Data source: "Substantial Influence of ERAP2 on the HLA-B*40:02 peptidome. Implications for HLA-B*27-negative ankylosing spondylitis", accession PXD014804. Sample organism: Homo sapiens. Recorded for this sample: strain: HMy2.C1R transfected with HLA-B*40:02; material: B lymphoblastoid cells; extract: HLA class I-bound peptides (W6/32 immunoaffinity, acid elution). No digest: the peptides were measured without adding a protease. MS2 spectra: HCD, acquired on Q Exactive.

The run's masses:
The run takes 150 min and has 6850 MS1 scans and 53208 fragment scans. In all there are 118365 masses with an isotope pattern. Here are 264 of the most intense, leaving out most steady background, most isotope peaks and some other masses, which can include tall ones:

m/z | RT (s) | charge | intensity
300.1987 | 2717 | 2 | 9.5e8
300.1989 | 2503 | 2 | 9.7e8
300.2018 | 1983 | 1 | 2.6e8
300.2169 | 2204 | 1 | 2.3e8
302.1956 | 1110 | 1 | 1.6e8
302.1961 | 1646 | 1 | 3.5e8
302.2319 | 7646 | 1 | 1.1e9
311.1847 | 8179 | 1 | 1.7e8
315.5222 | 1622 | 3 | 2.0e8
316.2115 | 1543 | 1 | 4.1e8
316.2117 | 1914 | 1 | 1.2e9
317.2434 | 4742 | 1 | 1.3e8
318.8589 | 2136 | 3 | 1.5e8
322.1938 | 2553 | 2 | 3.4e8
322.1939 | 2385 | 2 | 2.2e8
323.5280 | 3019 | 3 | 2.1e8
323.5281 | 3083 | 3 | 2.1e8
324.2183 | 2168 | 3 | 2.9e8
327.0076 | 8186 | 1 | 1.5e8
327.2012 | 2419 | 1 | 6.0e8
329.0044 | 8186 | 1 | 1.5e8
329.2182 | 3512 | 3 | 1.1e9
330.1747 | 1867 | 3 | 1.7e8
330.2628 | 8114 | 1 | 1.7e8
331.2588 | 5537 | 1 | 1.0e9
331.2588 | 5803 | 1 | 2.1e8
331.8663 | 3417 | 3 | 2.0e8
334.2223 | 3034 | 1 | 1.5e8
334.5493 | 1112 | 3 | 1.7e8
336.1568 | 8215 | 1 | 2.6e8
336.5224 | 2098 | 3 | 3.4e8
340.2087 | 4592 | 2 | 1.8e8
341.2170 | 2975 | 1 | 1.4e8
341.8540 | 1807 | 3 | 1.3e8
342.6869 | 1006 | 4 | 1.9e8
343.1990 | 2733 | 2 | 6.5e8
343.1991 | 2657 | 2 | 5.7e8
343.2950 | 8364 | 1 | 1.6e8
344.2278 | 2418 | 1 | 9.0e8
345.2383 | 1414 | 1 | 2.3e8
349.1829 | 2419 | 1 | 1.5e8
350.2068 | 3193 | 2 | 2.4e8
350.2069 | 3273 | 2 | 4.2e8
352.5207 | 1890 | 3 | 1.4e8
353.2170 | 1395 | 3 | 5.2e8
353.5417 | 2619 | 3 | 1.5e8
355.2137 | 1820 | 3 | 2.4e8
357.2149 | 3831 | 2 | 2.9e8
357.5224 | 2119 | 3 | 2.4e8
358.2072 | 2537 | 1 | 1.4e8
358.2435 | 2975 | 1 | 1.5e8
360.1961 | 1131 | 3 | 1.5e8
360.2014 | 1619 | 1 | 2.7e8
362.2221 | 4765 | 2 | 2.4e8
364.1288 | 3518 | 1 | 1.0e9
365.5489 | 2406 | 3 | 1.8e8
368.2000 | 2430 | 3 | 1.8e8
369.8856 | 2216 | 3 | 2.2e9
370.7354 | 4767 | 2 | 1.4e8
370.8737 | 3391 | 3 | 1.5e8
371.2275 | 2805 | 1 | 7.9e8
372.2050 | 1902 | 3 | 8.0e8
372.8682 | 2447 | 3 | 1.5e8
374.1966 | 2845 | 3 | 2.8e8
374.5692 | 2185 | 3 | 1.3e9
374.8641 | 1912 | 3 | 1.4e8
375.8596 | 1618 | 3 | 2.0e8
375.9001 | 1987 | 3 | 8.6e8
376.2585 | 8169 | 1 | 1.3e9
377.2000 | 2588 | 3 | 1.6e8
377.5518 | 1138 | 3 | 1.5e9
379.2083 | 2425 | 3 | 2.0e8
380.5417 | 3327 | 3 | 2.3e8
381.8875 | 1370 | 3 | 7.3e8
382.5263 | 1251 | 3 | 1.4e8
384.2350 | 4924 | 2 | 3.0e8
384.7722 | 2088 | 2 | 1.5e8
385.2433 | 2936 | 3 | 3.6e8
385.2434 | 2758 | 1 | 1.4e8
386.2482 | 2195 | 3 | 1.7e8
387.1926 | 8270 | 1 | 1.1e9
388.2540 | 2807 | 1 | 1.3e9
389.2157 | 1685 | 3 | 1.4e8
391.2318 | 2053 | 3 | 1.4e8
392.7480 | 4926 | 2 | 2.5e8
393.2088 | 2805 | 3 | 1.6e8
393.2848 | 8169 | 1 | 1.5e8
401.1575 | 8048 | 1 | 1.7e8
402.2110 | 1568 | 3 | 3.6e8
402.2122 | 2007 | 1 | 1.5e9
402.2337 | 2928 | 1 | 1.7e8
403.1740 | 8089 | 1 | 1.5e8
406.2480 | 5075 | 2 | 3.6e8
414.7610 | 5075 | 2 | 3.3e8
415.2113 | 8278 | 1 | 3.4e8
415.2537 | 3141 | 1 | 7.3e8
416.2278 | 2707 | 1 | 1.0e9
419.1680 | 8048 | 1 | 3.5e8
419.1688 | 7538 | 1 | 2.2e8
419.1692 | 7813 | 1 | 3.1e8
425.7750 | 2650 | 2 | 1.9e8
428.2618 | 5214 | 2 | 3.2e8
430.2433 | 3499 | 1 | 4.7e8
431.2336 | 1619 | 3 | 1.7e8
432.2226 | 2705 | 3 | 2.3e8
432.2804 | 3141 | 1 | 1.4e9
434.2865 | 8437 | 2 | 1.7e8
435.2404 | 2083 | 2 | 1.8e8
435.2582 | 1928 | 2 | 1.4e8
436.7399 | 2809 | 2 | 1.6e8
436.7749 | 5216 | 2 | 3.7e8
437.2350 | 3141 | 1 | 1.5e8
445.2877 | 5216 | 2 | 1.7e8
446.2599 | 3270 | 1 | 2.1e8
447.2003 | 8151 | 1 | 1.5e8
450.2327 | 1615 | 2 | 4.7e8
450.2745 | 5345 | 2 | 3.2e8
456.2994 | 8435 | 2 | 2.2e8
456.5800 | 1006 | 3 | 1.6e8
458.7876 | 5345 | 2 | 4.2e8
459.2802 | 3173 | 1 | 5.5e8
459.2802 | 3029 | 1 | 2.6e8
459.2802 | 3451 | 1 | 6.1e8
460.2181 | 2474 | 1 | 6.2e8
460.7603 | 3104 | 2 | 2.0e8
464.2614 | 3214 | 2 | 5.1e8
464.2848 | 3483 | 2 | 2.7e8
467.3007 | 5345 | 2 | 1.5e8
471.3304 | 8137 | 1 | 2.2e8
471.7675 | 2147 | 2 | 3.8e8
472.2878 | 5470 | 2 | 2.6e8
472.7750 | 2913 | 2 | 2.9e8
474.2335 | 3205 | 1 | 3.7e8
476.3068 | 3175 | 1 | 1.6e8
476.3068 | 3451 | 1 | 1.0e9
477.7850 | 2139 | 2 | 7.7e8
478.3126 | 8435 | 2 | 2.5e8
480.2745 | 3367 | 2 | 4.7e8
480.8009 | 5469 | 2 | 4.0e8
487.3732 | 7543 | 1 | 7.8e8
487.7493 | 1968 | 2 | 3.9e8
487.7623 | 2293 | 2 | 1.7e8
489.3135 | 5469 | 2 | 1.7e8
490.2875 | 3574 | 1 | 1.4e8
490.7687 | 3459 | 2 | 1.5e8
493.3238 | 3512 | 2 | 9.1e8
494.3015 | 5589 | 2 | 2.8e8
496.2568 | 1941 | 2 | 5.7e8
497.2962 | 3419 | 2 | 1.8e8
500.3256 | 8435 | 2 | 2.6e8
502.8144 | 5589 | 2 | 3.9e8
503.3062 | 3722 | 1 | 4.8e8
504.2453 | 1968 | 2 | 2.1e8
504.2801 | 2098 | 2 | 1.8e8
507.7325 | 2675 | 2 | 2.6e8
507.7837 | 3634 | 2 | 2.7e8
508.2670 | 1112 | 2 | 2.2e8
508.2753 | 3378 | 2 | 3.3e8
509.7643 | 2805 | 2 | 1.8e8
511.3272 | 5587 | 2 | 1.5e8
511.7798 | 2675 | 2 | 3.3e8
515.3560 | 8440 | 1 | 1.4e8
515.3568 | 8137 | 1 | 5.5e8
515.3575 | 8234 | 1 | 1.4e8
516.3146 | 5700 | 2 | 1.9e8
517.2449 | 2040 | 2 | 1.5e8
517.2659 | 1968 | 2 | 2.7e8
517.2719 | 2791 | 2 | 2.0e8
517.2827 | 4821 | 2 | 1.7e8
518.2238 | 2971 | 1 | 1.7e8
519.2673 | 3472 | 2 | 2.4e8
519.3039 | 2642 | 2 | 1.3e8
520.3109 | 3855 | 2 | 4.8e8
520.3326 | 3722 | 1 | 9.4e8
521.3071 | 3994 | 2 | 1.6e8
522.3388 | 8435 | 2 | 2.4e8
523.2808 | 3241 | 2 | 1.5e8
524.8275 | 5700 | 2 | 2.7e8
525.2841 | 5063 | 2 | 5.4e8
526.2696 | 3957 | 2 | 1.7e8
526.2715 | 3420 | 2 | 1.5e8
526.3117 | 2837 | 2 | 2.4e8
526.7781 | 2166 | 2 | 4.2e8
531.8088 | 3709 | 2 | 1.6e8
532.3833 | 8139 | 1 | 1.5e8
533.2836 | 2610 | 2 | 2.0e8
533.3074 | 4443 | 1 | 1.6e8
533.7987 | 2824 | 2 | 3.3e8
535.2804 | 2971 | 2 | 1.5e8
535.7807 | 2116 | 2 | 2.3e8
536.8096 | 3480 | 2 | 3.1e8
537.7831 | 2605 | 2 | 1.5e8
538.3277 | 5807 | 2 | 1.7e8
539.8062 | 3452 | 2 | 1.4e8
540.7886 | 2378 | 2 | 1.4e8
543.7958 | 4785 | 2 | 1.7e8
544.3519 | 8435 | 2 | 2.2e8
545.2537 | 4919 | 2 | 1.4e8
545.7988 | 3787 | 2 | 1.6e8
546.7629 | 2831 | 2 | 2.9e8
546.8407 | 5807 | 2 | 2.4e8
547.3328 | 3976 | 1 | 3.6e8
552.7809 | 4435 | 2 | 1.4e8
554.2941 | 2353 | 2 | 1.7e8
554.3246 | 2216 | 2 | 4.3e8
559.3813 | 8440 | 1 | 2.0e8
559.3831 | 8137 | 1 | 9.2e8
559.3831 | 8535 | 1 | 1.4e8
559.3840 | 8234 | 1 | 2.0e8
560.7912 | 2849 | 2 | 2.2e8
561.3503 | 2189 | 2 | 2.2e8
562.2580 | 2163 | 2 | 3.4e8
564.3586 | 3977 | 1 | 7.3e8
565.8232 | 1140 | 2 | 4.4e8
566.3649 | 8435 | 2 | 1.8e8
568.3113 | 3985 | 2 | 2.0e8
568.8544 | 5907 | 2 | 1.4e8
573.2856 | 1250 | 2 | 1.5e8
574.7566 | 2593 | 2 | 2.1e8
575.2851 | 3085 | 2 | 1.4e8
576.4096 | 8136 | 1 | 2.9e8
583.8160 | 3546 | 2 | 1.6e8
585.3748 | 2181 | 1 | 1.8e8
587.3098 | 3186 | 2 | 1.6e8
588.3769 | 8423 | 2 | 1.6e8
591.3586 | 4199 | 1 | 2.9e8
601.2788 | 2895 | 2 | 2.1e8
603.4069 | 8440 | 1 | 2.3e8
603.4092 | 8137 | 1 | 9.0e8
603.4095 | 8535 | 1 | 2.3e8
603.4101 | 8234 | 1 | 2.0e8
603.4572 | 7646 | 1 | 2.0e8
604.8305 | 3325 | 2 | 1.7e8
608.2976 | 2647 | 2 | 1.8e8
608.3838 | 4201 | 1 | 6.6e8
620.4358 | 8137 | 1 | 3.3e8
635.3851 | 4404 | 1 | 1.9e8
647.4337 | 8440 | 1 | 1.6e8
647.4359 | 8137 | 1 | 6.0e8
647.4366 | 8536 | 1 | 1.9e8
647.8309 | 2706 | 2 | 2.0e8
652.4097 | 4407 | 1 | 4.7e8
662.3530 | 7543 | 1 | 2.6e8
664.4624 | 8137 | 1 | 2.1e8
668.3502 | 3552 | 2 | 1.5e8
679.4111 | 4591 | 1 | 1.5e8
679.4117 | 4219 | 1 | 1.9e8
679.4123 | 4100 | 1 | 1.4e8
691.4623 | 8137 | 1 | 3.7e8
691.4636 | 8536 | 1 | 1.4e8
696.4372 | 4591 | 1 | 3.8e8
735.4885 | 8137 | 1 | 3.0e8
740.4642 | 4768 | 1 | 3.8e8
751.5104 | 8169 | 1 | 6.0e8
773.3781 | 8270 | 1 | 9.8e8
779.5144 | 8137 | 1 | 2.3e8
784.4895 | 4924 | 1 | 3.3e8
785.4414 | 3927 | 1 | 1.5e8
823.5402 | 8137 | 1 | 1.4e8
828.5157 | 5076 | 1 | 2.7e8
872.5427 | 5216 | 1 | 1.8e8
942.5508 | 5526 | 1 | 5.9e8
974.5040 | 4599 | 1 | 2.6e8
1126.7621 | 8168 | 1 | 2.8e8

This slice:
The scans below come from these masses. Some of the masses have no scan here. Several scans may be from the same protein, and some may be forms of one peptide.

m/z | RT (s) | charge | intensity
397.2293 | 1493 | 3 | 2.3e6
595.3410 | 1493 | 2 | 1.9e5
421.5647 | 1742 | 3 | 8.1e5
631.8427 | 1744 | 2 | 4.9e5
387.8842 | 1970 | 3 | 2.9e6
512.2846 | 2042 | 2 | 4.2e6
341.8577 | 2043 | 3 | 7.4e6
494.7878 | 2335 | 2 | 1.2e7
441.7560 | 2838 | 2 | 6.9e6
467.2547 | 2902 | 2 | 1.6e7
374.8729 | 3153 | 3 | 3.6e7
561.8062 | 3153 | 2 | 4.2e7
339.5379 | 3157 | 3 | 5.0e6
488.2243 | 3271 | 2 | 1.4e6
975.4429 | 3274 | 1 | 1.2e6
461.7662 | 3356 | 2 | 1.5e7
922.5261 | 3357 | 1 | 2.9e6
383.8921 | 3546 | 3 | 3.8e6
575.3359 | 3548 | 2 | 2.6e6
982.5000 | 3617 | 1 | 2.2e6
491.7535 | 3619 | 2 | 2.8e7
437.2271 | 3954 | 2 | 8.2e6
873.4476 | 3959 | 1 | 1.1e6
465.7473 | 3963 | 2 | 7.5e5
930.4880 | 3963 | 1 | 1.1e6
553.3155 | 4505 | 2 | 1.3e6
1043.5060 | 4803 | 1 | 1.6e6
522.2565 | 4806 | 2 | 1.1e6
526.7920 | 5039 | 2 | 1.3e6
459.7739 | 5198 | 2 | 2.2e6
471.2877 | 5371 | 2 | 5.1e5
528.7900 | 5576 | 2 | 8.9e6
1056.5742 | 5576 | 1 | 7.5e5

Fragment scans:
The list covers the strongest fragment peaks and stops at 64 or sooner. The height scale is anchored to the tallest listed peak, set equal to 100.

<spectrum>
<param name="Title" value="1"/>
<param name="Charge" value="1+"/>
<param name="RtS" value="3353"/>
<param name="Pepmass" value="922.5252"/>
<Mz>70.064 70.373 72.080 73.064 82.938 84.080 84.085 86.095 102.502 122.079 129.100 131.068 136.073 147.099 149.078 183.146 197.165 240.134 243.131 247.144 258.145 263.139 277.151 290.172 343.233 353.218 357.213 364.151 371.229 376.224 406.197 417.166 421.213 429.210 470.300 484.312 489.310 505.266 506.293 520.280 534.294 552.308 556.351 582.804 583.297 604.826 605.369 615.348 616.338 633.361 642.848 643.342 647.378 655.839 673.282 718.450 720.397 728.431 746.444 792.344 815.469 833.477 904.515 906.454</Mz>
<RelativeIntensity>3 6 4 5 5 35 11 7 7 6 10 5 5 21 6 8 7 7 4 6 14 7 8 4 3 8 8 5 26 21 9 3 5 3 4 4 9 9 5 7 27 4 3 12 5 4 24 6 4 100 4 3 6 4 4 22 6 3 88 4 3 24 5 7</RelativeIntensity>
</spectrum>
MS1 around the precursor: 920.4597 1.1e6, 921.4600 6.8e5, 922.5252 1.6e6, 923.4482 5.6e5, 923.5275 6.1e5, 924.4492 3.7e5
Call: KEIYVISA
Estimated probability: 99%
From: ATP synthase peripheral stalk subunit b, mitochondrial (ATP5PB, P24539)
Annotation:
72.080 → imm(V)
84.080 → imm(K-NH3)
86.095 → imm(L/I)
258.145 → b2
263.139 → YV internal
290.172 → y3
343.233 → a3
371.229 → b3
376.224 → IYV internal
406.197 → EIY internal
489.310 → IYVI internal
505.266 → EIYV internal
506.293 → a4
534.294 → b4
552.308 → y5
605.369 → a5
615.348 → b5-H2O
616.338 → b5-NH3
633.361 → b5
647.378 → y6-H2O
718.450 → a6
728.431 → b6-H2O
746.444 → b6
815.469 → b7-H2O
833.477 → b7
904.515 → parent-H2O

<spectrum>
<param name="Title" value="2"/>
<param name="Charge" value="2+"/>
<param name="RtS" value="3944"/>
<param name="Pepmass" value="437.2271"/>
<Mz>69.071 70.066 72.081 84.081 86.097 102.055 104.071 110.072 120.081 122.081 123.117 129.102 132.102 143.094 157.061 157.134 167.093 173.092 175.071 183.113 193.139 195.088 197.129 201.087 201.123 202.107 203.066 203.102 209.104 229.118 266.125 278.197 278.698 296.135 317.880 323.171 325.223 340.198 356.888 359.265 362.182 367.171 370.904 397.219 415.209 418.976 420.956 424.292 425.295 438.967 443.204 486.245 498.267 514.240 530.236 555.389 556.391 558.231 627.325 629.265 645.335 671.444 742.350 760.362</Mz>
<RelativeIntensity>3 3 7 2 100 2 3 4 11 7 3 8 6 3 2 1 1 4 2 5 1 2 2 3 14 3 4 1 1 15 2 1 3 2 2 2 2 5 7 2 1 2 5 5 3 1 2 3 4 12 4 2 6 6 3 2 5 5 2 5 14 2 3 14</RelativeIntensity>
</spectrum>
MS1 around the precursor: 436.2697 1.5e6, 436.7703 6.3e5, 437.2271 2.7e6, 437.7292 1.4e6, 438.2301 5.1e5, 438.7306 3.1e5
Call: IDFTGHAL
Estimated probability: 99%
From: Rab GDP dissociation inhibitor beta (GDI2, P50395) (or a close relative)
Annotation:
86.097 → imm(L/I)
110.072 → imm(H)
120.081 → imm(F)
132.102 → y1
167.093 → GH-CO internal
195.088 → GH internal
201.123 → a2
209.104 → HA internal
229.118 → b2
266.125 → GHA internal
296.135 → TGH internal
323.171 → y6^2
340.198 → y3
367.171 → TGHA internal
397.219 → y4
443.204 → FTGH internal
498.267 → y5
627.325 → y6-H2O
645.335 → y6
742.350 → b7
760.362 → y7

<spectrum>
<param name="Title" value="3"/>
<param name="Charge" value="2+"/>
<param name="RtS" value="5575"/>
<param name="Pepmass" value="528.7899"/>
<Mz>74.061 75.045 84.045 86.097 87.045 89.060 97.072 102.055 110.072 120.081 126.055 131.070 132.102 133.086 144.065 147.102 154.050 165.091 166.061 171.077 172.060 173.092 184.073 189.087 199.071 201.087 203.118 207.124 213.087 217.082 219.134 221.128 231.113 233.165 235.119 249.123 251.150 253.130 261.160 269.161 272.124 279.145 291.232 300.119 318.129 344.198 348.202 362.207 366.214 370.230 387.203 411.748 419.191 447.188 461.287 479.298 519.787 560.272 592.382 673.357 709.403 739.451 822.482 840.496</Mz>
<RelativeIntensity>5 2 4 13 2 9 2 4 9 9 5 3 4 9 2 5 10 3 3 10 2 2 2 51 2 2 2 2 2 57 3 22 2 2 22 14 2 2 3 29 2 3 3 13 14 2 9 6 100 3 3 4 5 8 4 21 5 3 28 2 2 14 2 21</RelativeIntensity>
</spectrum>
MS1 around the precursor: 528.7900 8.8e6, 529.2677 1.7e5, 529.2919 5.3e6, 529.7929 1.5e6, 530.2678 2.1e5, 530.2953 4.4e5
Call: SETFLLPHL
Estimated probability: 99%
From: Nucleolar protein 11 (NOL11, Q9H8H0)
Annotation:
74.061 → imm(T)
84.045 → imm(E-H2O)
86.097 → imm(L/I)
102.055 → imm(E)
110.072 → imm(H)
120.081 → imm(F)
132.102 → y1
189.087 → a2
199.071 → b2-H2O
207.124 → PH-CO internal
217.082 → b2
221.128 → TF-CO internal
231.113 → TF-H2O internal
233.165 → FL-CO internal
235.119 → PH internal
249.123 → TF internal
251.150 → y2-H2O
261.160 → FL internal
269.161 → y2
300.119 → b3-H2O
318.129 → b3
344.198 → TFL-H2O internal
348.202 → y3-H2O
362.207 → TFL internal
366.214 → y3
370.230 → y6^2
411.748 → y7-H2O^2
447.188 → b4-H2O
461.287 → y4-H2O
479.298 → y4
519.787 → parent-H2O^2
560.272 → b5-H2O
592.382 → y5
673.357 → b6-H2O
739.451 → y6
822.482 → y7-H2O
840.496 → y7

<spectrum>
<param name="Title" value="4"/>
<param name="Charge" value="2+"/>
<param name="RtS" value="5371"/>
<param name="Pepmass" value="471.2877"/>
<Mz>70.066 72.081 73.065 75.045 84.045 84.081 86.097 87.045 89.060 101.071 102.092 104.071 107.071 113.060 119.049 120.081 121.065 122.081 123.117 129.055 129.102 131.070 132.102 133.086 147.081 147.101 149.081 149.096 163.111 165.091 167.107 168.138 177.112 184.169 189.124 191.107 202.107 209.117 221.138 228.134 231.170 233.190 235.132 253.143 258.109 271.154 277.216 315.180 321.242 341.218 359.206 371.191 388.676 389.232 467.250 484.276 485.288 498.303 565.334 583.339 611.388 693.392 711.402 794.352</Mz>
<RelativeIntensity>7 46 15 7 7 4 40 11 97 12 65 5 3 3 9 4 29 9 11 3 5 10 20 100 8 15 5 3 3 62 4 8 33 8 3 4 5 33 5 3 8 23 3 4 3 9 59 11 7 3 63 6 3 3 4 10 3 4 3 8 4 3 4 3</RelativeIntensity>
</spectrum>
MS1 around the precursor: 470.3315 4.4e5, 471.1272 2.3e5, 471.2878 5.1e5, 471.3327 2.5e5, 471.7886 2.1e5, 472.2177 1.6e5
Call: QEILVQVI
Estimated probability: 95%
From: Integrin alpha-L (ITGAL, P20701)
Annotation:
72.081 → imm(V)
84.045 → imm(E-H2O)
86.097 → imm(L/I)
101.071 → a1
132.102 → y1
231.170 → y2
258.109 → b2
341.218 → y3-H2O
371.191 → b3
467.250 → b4-NH3
484.276 → b4
565.334 → b5-H2O
583.339 → b5
693.392 → b6-H2O
711.402 → b6

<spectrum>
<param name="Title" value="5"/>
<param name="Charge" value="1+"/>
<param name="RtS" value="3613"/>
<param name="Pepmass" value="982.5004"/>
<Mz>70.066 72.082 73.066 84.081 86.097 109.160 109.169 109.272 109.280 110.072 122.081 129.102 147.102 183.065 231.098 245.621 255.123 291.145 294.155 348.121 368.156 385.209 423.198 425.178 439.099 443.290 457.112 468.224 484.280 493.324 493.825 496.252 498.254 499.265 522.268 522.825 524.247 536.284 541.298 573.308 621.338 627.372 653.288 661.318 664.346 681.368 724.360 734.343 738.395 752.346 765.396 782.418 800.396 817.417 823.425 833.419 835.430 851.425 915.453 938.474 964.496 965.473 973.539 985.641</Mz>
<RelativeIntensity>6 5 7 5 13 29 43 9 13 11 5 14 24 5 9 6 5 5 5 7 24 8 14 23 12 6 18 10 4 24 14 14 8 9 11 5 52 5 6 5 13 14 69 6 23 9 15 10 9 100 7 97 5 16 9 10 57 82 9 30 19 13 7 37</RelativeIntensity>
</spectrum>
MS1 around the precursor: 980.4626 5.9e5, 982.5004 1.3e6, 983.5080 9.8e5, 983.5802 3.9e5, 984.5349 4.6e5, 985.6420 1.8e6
Call: AETPVYRF
Estimated probability: 99%
From: Nuclear receptor coactivator 3 (NCOA3, Q9Y6Q9)
Annotation:
70.066 → imm(P)
72.082 → imm(V)
498.254 → b5
661.318 → b6
664.346 → y5-NH3
681.368 → y5
765.396 → y6-NH3
782.418 → y6
800.396 → b7-NH3
817.417 → b7
965.473 → parent-NH3

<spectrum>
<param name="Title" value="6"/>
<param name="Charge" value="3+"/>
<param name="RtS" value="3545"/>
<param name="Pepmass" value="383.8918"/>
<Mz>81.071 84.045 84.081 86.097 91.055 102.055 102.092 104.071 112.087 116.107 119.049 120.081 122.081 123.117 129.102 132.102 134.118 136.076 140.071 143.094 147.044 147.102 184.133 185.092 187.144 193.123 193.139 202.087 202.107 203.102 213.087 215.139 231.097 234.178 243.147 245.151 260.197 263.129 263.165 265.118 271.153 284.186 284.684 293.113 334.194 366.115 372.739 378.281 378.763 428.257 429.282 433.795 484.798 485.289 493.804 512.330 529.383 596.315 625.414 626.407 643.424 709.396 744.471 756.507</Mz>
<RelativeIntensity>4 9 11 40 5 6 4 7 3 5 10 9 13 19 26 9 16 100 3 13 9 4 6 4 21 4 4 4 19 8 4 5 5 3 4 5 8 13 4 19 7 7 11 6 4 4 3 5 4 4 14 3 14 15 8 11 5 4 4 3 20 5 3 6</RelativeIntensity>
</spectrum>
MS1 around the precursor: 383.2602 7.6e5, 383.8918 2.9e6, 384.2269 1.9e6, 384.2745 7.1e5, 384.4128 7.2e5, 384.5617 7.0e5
Call: YETINRIKL
Estimated probability: 99%
From: Rab GDP dissociation inhibitor beta (GDI2, P50395)
Annotation:
84.045 → imm(E-H2O)
84.081 → imm(K-NH3)
86.097 → imm(L/I)
102.055 → imm(E)
112.087 → imm(R-NH3)
132.102 → y1
136.076 → imm(Y)
187.144 → y3^2
203.102 → ET-CO internal
213.087 → ET-H2O internal
215.139 → TI internal
231.097 → ET internal
260.197 → y2
265.118 → a2
271.153 → NR internal
293.113 → b2
429.282 → y7^2
484.798 → y8-H2O^2
485.289 → y8-NH3^2
493.804 → y8^2
512.330 → NRIK internal
529.383 → y4
643.424 → y5
756.507 → y6

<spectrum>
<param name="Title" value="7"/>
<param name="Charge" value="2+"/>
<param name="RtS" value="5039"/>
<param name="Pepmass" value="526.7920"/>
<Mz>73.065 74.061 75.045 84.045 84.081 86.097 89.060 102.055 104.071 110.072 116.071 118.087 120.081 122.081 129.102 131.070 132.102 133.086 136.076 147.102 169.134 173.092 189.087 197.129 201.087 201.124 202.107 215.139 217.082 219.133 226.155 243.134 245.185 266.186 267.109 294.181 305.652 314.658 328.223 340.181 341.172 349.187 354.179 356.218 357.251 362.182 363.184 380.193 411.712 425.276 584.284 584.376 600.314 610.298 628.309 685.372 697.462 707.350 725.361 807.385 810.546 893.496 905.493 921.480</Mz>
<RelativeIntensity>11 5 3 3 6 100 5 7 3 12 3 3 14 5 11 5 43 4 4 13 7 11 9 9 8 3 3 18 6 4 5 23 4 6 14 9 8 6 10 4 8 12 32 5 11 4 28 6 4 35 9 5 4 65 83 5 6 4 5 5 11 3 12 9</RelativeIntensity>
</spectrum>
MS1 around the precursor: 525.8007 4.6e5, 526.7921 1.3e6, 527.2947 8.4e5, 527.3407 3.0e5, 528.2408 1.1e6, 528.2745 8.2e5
Call: HELFTPPVI
Estimated probability: 90%
From: DNA polymerase epsilon subunit 2 (POLE2, P56282)
Annotation:
74.061 → imm(T)
84.045 → imm(E-H2O)
86.097 → imm(L/I)
102.055 → imm(E)
110.072 → imm(H)
120.081 → imm(F)
132.102 → y1
169.134 → PV-CO internal
197.129 → PV internal
215.139 → EL-CO internal
243.134 → EL internal
267.109 → b2
294.181 → PPV internal
305.652 → b5-H2O^2
314.658 → b5^2
328.223 → y3
354.179 → b6-H2O^2
362.182 → b3-H2O
363.184 → b6^2
380.193 → b3
411.712 → b7^2
425.276 → y4
600.314 → a5
610.298 → b5-H2O
628.309 → b5
707.350 → b6-H2O
725.361 → b6
921.480 → b8

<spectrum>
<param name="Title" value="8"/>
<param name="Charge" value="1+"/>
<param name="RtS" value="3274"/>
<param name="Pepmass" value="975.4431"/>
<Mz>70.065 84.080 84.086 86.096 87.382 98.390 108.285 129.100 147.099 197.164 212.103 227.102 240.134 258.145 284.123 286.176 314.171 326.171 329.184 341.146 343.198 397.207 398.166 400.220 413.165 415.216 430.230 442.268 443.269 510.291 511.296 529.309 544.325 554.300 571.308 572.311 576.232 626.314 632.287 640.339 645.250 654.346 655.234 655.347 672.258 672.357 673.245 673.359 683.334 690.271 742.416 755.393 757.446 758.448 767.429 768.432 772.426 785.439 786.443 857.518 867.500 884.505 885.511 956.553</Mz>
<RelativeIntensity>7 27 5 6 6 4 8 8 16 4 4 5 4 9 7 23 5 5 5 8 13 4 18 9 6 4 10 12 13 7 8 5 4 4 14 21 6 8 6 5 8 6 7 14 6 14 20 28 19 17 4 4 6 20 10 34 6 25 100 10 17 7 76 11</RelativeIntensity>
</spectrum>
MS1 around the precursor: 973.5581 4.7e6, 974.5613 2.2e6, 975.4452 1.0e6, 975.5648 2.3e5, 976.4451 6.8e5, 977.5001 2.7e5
Call: YEGPENPGL
Estimated probability: 99%
From: TBC1 domain family member 17 (TBC1D17, Q9HA65)
Annotation:
70.065 → imm(P)
86.096 → imm(L/I)
286.176 → y3
400.220 → y4
576.232 → b5
626.314 → y6
672.258 → b6-H2O
673.245 → b6-NH3
683.334 → y7
690.271 → b6

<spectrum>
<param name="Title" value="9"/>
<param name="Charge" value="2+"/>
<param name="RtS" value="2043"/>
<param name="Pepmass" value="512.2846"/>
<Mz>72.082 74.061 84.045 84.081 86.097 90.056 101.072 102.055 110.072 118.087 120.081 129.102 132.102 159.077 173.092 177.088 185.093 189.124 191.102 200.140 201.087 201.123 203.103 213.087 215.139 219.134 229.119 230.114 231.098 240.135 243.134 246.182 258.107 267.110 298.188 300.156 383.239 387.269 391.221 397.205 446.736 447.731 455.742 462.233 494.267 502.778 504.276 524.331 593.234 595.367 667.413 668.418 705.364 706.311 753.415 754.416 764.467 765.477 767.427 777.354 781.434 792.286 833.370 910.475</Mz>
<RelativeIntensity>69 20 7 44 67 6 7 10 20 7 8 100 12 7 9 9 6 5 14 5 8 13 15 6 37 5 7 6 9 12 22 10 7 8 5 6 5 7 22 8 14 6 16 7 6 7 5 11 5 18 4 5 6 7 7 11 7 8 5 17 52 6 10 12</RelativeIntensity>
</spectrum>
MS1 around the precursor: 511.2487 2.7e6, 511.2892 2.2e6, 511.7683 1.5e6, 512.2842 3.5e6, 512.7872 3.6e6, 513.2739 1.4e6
Call: LEGEAHRVL
Estimated probability: 99%
From: Neutrophil cytosol factor 2 (NCF2, P19878)
Annotation:
72.082 → imm(V)
84.045 → imm(E-H2O)
86.097 → imm(L/I)
102.055 → imm(E)
110.072 → imm(H)
132.102 → y1
173.092 → EA-CO internal
201.087 → EA internal
215.139 → a2
243.134 → b2
258.107 → GEA internal
298.188 → y5^2
300.156 → b3
387.269 → y3
391.221 → y7^2
397.205 → b7^2
446.736 → b8^2
455.742 → y8^2
524.331 → y4
595.367 → y5
781.434 → y7
910.475 → y8

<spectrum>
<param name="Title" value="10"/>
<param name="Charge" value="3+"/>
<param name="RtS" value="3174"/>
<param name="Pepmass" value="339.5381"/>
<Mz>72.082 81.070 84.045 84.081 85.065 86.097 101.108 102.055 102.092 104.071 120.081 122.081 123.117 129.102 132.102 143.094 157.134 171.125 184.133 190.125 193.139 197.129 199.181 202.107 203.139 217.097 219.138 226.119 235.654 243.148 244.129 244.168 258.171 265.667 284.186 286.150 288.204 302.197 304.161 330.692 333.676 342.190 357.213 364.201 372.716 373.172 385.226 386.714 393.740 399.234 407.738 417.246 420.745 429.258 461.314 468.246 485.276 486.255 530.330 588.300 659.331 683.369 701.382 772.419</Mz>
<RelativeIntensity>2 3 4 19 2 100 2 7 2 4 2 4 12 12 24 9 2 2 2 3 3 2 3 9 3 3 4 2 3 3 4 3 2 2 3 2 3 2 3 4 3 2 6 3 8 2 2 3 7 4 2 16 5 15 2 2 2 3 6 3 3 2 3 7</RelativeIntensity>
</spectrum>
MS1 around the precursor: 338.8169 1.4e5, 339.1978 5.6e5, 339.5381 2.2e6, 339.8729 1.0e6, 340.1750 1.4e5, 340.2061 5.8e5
Call: KEDSKLIAL
Estimated probability: 98%
From: Ubiquitin carboxyl-terminal hydrolase 48 (USP48, Q86UV5)
Annotation:
84.045 → imm(E-H2O)
84.081 → imm(K-NH3)
86.097 → imm(L/I)
101.108 → a1
102.055 → imm(E)
132.102 → y1
203.139 → y2
342.190 → b6-H2O^2
373.172 → b3
407.738 → b7^2
588.300 → b5
683.369 → b6-H2O
701.382 → b6

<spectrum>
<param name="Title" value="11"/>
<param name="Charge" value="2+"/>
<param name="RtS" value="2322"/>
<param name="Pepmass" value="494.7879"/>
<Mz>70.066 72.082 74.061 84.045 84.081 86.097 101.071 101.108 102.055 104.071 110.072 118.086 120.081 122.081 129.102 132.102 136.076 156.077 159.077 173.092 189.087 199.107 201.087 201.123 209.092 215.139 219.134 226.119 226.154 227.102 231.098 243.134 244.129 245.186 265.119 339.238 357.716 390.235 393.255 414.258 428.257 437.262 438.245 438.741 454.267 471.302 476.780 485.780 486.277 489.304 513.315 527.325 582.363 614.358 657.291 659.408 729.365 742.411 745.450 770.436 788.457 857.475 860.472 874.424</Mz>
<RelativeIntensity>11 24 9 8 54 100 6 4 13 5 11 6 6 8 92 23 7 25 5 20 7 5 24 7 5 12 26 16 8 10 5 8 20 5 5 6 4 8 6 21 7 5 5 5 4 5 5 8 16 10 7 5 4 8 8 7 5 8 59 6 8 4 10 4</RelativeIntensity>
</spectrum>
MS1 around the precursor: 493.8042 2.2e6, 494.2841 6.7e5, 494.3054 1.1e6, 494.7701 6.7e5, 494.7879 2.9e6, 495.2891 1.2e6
Call: KDPKISTSL
Estimated probability: 99%
From: Plastin-2 (LCP1, P13796)
Annotation:
70.066 → imm(P)
74.061 → imm(T)
84.081 → imm(K-NH3)
86.097 → imm(L/I)
101.108 → a1
132.102 → y1
201.123 → y2-H2O
219.134 → y2
226.119 → b2-H2O
227.102 → b2-NH3
244.129 → b2
339.238 → PKI internal
454.267 → DPKI internal
485.780 → parent-H2O^2
486.277 → parent-NH3^2
582.363 → b5
745.450 → y7
770.436 → b7
857.475 → b8
860.472 → y8

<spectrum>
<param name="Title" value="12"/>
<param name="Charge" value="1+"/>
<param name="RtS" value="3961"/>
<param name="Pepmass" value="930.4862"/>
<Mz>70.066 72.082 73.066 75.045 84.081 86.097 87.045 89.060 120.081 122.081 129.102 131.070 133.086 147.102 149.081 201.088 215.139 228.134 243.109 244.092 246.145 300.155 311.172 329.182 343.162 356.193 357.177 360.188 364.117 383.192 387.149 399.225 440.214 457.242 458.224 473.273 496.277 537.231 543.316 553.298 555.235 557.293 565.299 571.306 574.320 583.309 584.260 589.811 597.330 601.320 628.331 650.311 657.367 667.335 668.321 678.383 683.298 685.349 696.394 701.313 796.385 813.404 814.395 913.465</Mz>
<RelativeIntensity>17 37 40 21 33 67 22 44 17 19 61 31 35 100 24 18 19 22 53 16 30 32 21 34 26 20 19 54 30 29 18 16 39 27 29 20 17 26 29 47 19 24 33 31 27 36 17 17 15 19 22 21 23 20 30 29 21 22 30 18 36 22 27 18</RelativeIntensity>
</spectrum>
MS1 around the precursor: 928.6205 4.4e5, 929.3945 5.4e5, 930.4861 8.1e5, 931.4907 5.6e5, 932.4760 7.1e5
Call: GEGITLNQV
Estimated probability: 99%
From: Histone-lysine N-methyltransferase SUV39H1 (SUV39H1, O43463)
Annotation:
72.082 → imm(V)
86.097 → imm(L/I)
228.134 → y2-H2O
244.092 → b3
246.145 → y2
300.155 → EGI internal
329.182 → a4
356.193 → LNQ internal
357.177 → b4
360.188 → y3
440.214 → b5-H2O
457.242 → TLNQ internal
458.224 → b5
473.273 → y4
543.316 → a6
553.298 → b6-H2O
557.293 → y5-NH3
571.306 → b6
574.320 → y5
667.335 → b7-H2O
668.321 → b7-NH3
685.349 → b7
796.385 → b8-NH3
813.404 → b8
913.465 → parent-NH3

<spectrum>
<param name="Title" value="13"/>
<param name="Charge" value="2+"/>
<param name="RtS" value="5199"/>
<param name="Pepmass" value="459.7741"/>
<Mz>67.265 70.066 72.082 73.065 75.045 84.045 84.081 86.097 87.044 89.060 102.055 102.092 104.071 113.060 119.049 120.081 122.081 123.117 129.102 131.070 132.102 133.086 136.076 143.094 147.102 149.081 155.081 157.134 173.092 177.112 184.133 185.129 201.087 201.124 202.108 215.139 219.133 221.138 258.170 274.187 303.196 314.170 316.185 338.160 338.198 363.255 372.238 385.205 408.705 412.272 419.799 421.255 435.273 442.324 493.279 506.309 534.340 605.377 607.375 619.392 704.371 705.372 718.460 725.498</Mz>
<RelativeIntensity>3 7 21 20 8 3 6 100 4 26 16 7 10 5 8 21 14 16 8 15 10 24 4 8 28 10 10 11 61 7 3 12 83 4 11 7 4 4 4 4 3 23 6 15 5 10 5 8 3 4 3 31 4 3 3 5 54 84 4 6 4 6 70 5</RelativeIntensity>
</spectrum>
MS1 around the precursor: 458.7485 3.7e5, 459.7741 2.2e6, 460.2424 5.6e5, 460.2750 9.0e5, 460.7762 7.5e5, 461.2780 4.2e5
Call: AELAIFRV
Estimated probability: 99%
From: Activating signal cointegrator 1 complex subunit 3 (ASCC3, Q8N3C0)
Annotation:
72.082 → imm(V)
84.045 → imm(E-H2O)
86.097 → imm(L/I)
102.055 → imm(E)
120.081 → imm(F)
157.134 → LA-CO internal
173.092 → a2
185.129 → LA internal
201.087 → b2
274.187 → y2
314.170 → b3
385.205 → b4
421.255 → y3
534.340 → y4
605.377 → y5
718.460 → y6

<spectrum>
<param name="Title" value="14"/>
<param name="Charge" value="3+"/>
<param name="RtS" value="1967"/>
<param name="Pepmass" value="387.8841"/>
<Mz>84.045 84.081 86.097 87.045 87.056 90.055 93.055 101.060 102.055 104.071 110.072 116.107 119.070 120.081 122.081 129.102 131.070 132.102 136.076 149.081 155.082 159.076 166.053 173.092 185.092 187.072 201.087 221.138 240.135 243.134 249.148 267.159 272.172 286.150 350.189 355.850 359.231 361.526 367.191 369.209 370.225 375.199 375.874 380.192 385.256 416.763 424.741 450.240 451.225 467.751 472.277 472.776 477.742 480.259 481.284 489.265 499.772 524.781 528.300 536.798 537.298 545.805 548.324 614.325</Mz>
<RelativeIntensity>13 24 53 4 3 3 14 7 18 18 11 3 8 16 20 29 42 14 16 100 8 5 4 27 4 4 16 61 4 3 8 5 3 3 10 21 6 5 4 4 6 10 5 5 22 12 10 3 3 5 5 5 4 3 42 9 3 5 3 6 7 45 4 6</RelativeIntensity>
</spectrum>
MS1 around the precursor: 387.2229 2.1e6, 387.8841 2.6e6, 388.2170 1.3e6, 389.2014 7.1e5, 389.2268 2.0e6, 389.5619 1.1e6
Call: AEERKYPRL
Estimated probability: 99%
From: Ciliogenesis and planar polarity effector 1 (CPLANE1, Q9H799)
Annotation:
84.045 → imm(E-H2O)
84.081 → imm(K-NH3)
86.097 → imm(L/I)
102.055 → imm(E)
132.102 → y1
136.076 → imm(Y)
173.092 → a2
201.087 → b2
380.192 → b6-H2O^2
385.256 → y3
416.763 → y6^2
472.277 → y7-H2O^2
472.776 → y7-H2O^2 13C
481.284 → y7^2
536.798 → y8-H2O^2
537.298 → y8-H2O^2 13C
545.805 → y8^2
548.324 → y4
614.325 → b5

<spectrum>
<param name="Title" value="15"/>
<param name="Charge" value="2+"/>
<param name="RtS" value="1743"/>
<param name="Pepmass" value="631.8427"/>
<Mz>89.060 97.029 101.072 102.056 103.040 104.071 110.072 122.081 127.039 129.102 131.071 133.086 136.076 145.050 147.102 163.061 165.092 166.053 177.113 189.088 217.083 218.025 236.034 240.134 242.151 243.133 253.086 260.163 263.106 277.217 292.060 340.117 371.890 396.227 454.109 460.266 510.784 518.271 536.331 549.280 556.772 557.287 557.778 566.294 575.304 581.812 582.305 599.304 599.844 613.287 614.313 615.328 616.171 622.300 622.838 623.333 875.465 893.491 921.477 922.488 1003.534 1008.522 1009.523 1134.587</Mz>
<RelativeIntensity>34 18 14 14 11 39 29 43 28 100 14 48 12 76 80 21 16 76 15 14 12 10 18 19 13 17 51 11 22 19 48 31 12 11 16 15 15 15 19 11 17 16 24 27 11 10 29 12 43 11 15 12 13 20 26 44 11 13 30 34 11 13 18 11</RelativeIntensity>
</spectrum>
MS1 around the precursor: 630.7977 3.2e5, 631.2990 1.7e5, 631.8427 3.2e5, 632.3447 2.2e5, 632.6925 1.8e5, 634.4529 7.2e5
Call: KEM[+15.9949]IKTQQQL
Estimated probability: 99%
From: Afadin- and alpha-actinin-binding protein (SSX2IP, Q9Y2D8)
Annotation:
101.072 → imm(Q)
102.056 → imm(E)
240.134 → b2-H2O
242.151 → y2-H2O
243.133 → y2-NH3
260.163 → y2
518.271 → b4
557.287 → b9-H2O^2
557.778 → b9-NH3^2
566.294 → b9^2
599.304 → y5-H2O
599.844 → parent-CH4SO^2
622.838 → parent-H2O^2
623.333 → parent-NH3^2
875.465 → b7
1003.534 → b8
1134.587 → y9

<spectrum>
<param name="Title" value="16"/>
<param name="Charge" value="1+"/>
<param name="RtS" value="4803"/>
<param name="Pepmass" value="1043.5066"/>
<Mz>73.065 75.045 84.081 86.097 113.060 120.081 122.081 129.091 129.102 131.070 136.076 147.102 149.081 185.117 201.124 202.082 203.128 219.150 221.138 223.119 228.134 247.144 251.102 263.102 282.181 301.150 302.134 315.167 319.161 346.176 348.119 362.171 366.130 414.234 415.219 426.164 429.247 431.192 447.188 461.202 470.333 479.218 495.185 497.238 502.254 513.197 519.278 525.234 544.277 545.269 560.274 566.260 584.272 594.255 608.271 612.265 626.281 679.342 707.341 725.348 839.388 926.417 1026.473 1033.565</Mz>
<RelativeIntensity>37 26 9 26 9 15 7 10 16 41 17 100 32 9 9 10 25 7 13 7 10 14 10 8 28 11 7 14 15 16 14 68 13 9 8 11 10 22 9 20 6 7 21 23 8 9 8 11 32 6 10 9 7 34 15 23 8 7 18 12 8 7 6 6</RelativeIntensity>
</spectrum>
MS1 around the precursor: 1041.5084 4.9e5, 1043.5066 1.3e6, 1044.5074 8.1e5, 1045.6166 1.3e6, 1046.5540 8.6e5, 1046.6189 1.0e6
Call: VFDYSINSV
Estimated probability: 99%
From: Nucleolar protein 11 (NOL11, Q9H8H0)
Annotation:
86.097 → imm(L/I)
120.081 → imm(F)
136.076 → imm(Y)
219.150 → a2
247.144 → b2
301.150 → y3-H2O
315.167 → SIN internal
319.161 → y3
348.119 → DYS-H2O internal
362.171 → b3
366.130 → DYS internal
414.234 → y4-H2O
415.219 → y4-NH3
426.164 → FDY internal
497.238 → a4
502.254 → y5-NH3
513.197 → FDYS internal
519.278 → y5
525.234 → b4
584.272 → a5
594.255 → b5-H2O
612.265 → b5
707.341 → b6-H2O
725.348 → b6
839.388 → b7
926.417 → b8
1026.473 → parent-NH3

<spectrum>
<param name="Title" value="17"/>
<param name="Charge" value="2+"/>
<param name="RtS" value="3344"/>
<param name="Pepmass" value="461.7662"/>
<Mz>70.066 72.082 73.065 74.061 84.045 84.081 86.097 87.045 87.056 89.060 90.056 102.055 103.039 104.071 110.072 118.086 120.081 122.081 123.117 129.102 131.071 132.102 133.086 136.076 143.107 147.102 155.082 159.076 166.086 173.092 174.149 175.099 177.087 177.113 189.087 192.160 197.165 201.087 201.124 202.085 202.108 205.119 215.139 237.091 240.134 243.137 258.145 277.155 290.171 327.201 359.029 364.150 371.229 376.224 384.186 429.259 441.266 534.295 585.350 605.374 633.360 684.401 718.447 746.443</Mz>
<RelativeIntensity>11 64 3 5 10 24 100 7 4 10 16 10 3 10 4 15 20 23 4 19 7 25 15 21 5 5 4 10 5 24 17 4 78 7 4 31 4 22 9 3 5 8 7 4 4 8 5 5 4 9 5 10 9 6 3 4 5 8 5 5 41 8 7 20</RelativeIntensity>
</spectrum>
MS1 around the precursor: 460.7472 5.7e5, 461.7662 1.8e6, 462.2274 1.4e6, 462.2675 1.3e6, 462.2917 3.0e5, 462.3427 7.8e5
The same neutral mass as scan 1, at another charge and at about the same time. The peaks in common include scan 1's b2, b3, b4, b5, b6 and y3.
Call: KEIYVISA
Estimated probability: 99%
From: ATP synthase peripheral stalk subunit b, mitochondrial (ATP5PB, P24539)
Annotation:
72.082 → imm(V)
84.045 → imm(E-H2O)
84.081 → imm(K-NH3)
86.097 → imm(L/I)
90.056 → y1
102.055 → imm(E)
136.076 → imm(Y)
159.076 → y2-H2O
177.087 → y2
201.124 → IS internal
240.134 → b2-H2O
258.145 → b2
277.155 → IY internal
290.171 → y3
371.229 → b3
376.224 → IYV internal
534.295 → b4
633.360 → b5
718.447 → a6
746.443 → b6

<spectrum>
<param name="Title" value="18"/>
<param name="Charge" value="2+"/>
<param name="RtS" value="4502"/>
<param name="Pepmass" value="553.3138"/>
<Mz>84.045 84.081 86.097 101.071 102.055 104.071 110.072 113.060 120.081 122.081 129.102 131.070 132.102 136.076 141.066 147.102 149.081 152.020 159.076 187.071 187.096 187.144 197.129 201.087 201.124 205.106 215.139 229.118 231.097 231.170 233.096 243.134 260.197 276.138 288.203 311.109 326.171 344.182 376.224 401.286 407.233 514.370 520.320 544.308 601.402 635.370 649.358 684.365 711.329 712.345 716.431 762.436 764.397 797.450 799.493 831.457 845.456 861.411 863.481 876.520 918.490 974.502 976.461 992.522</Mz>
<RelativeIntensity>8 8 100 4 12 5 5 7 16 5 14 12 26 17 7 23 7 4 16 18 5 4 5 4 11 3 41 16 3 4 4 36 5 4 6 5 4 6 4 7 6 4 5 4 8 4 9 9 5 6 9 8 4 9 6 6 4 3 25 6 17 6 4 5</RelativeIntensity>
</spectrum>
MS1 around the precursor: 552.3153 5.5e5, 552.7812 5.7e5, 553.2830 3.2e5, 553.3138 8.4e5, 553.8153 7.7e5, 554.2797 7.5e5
Call: LETLEIM[+15.9949]KL
Estimated probability: 99%
From: Pyruvate dehydrogenase phosphatase regulatory subunit, mitochondrial (PDPR, Q8NCN5)
Annotation:
84.045 → imm(E-H2O)
84.081 → imm(K-NH3)
86.097 → imm(L/I)
102.055 → imm(E)
132.102 → y1
215.139 → a2
231.097 → ET internal
243.134 → b2
260.197 → y2
276.138 → M[+15.9949]K internal
326.171 → b3-H2O
344.182 → b3
407.233 → y3
520.320 → y4
544.308 → parent-H2O^2
649.358 → y5
762.436 → y6
799.493 → y7-CH4SO
Probably mixed in: GESDDSILRL [z=2] - b2 187.071, y2 288.203, y3 401.286, y4 514.370, y5 601.402, y6 716.431, y7 831.457, y8 918.490

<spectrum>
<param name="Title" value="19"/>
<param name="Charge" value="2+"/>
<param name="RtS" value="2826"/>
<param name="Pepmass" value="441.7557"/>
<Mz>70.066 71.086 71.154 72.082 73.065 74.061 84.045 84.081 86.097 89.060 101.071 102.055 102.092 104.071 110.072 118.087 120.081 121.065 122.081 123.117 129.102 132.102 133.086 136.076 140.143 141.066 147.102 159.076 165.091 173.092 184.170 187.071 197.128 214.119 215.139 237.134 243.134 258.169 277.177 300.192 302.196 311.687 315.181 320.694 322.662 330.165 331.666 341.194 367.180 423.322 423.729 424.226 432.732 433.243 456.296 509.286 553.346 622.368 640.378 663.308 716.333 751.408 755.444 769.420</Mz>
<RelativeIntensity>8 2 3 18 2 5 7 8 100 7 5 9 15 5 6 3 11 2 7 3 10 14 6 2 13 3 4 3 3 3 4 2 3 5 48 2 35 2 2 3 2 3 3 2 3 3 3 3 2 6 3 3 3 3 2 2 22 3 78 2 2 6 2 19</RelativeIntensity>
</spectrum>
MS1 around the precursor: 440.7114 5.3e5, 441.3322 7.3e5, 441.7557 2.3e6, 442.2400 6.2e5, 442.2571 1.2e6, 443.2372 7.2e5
Call: LESPRPAL
Estimated probability: 99%
From: Na(+)/H(+) exchange regulatory cofactor NHE-RF1 (NHERF1, O14745)
Annotation:
70.066 → imm(P)
84.045 → imm(E-H2O)
86.097 → imm(L/I)
102.055 → imm(E)
132.102 → y1
215.139 → a2
243.134 → b2
277.177 → y5^2
300.192 → y3
311.687 → y6-H2O^2
320.694 → y6^2
330.165 → b3
341.194 → SPR internal
433.243 → parent-NH3^2
456.296 → y4
553.346 → y5
622.368 → y6-H2O
640.378 → y6
751.408 → b7
769.420 → y7

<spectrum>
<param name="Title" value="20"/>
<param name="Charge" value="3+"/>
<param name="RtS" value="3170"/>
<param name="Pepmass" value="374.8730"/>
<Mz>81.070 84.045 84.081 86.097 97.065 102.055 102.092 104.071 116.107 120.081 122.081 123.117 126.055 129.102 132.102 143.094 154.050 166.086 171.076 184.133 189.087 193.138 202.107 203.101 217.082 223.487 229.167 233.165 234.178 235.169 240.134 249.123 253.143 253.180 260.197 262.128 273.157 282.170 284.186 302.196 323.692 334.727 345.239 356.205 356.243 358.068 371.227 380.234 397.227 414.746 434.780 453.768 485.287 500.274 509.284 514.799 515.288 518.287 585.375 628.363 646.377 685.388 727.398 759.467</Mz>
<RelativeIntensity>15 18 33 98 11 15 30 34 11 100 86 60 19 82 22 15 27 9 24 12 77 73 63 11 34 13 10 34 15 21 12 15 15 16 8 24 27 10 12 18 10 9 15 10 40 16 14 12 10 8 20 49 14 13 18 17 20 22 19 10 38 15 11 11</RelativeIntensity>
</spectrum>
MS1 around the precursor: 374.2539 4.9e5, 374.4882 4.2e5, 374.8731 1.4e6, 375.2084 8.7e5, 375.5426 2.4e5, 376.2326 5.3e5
Call: SEFLKEEKL
Estimated probability: 99%
From: Ubiquitin carboxyl-terminal hydrolase 48 (USP48, Q86UV5)
Annotation:
84.045 → imm(E-H2O)
84.081 → imm(K-NH3)
86.097 → imm(L/I)
102.055 → imm(E)
120.081 → imm(F)
132.102 → y1
189.087 → a2
217.082 → b2
260.197 → y2
323.692 → y5^2
371.227 → y3-H2O
380.234 → y6^2
453.768 → y7^2
500.274 → y4-H2O
509.284 → y8-H2O^2
518.287 → y4
628.363 → y5-H2O
646.377 → y5
759.467 → y6

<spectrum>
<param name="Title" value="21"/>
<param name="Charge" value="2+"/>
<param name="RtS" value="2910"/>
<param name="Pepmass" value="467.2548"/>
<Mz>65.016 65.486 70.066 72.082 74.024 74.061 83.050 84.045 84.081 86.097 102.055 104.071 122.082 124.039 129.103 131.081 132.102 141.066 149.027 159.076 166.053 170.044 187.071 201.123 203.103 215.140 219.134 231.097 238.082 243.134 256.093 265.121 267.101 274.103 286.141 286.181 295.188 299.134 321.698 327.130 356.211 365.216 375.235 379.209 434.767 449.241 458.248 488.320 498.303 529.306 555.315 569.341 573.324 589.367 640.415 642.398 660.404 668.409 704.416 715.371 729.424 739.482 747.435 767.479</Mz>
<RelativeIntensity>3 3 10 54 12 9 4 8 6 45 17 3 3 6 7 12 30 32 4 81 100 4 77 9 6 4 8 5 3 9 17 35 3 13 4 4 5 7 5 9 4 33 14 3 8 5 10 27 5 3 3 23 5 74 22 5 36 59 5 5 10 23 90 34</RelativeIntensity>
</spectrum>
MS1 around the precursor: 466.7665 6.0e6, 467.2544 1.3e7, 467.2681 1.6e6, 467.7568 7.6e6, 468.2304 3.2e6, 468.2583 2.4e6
Call: GESATLRSL
Estimated probability: 99%
From: Zinc finger HIT domain-containing protein 3 (ZNHIT3, Q15649)
Annotation:
74.061 → imm(T)
84.045 → imm(E-H2O)
86.097 → imm(L/I)
102.055 → imm(E)
132.102 → y1
159.076 → a2
187.071 → b2
201.123 → y2-H2O
215.140 → TL internal
219.134 → y2
256.093 → b3-H2O
274.103 → b3
286.181 → y5-H2O^2
295.188 → y5^2
321.698 → y6-H2O^2
327.130 → b4-H2O
365.216 → y7-H2O^2
375.235 → y3
458.248 → parent-H2O^2
488.320 → y4
589.367 → y5
642.398 → y6-H2O
660.404 → y6
715.371 → b7
729.424 → y7-H2O
747.435 → y7

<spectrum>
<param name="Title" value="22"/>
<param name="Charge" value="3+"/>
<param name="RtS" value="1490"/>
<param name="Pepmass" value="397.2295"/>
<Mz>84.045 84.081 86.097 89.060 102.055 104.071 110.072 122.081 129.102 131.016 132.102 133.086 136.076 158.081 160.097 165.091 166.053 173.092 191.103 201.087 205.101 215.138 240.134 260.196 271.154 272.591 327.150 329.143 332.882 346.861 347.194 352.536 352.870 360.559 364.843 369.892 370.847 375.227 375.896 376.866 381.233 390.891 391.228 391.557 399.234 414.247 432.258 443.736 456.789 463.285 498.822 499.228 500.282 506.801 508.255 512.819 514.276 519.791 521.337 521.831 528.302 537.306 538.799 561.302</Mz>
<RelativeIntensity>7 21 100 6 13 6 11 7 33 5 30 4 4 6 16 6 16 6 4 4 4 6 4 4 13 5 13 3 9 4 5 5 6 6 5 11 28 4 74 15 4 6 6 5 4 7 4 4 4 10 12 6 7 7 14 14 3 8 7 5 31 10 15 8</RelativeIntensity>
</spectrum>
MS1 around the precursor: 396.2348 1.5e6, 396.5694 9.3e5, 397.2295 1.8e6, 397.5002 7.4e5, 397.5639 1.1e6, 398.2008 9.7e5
Call: LERKLREVM[+15.9949]
Estimated probability: 95%
From: F-box only protein 28 (FBXO28, Q9NVF7)
Annotation:
84.045 → imm(E-H2O)
84.081 → imm(K-NH3)
86.097 → imm(L/I)
102.055 → imm(E)
166.053 → y1
215.138 → a2
375.896 → parent-CH4SO^3
391.228 → parent-H2O^3
391.557 → parent-NH3^3
399.234 → b3
414.247 → ERK internal
463.285 → b7^2
506.801 → y8-CH4SO^2
512.819 → b8^2
538.799 → y8^2

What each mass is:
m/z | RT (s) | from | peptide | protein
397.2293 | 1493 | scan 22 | LERKLREVM[+15.9949] | FBXO28
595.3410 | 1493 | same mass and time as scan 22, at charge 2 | LERKLREVM[+15.9949] | FBXO28
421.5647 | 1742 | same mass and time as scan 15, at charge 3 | KEM[+15.9949]IKTQQQL | SSX2IP
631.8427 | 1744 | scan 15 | KEM[+15.9949]IKTQQQL | SSX2IP
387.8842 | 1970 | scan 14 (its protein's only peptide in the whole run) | AEERKYPRL | CPLANE1 (rests on one peptide)
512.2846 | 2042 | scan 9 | LEGEAHRVL | NCF2
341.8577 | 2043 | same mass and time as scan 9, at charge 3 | LEGEAHRVL | NCF2
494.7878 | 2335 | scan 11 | KDPKISTSL | LCP1
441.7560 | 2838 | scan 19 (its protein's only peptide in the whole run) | LESPRPAL | NHERF1 (rests on one peptide)
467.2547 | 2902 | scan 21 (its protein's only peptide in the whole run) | GESATLRSL | ZNHIT3 (rests on one peptide)
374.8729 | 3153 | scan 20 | SEFLKEEKL | USP48
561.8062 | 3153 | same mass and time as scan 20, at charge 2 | SEFLKEEKL | USP48
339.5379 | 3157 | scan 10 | KEDSKLIAL | USP48
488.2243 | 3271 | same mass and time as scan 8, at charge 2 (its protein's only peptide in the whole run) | YEGPENPGL | TBC1D17 (rests on one peptide)
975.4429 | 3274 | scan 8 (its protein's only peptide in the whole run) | YEGPENPGL | TBC1D17 (rests on one peptide)
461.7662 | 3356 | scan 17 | KEIYVISA | ATP5PB
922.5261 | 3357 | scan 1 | KEIYVISA | ATP5PB
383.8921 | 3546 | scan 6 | YETINRIKL | GDI2
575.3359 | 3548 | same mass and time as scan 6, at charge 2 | YETINRIKL | GDI2
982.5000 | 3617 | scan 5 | AETPVYRF | NCOA3
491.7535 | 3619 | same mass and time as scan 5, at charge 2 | AETPVYRF | NCOA3
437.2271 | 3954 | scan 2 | IDFTGHAL | GDI2 (or a close relative)
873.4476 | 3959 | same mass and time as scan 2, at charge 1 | IDFTGHAL | GDI2 (or a close relative)
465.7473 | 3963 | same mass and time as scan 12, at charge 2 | GEGITLNQV | SUV39H1
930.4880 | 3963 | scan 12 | GEGITLNQV | SUV39H1
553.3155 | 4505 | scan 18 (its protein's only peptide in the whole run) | LETLEIM[+15.9949]KL | PDPR (rests on one peptide)
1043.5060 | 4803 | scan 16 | VFDYSINSV | NOL11
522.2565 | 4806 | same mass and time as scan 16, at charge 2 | VFDYSINSV | NOL11
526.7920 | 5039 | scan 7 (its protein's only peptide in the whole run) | HELFTPPVI | POLE2 (rests on one peptide)
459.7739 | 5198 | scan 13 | AELAIFRV | ASCC3
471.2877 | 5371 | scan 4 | QEILVQVI | ITGAL
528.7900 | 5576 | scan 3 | SETFLLPHL | NOL11
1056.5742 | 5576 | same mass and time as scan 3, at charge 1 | SETFLLPHL | NOL11

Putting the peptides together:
- Scans 2 and 6: 2 peptides of Rab GDP dissociation inhibitor beta (GDI2, P50395). These scans cover residues 182-189 and 203-211 of its 445 residues. 1 of the peptides could also come from a close relative.
- Scans 3 and 16: 2 peptides of Nucleolar protein 11 (NOL11, Q9H8H0). These scans cover residues 526-534 and 597-605 of its 719 residues.
- Scans 10 and 20: 2 peptides of Ubiquitin carboxyl-terminal hydrolase 48 (USP48, Q86UV5). These scans cover residues 254-262 and 790-798 of its 1035 residues.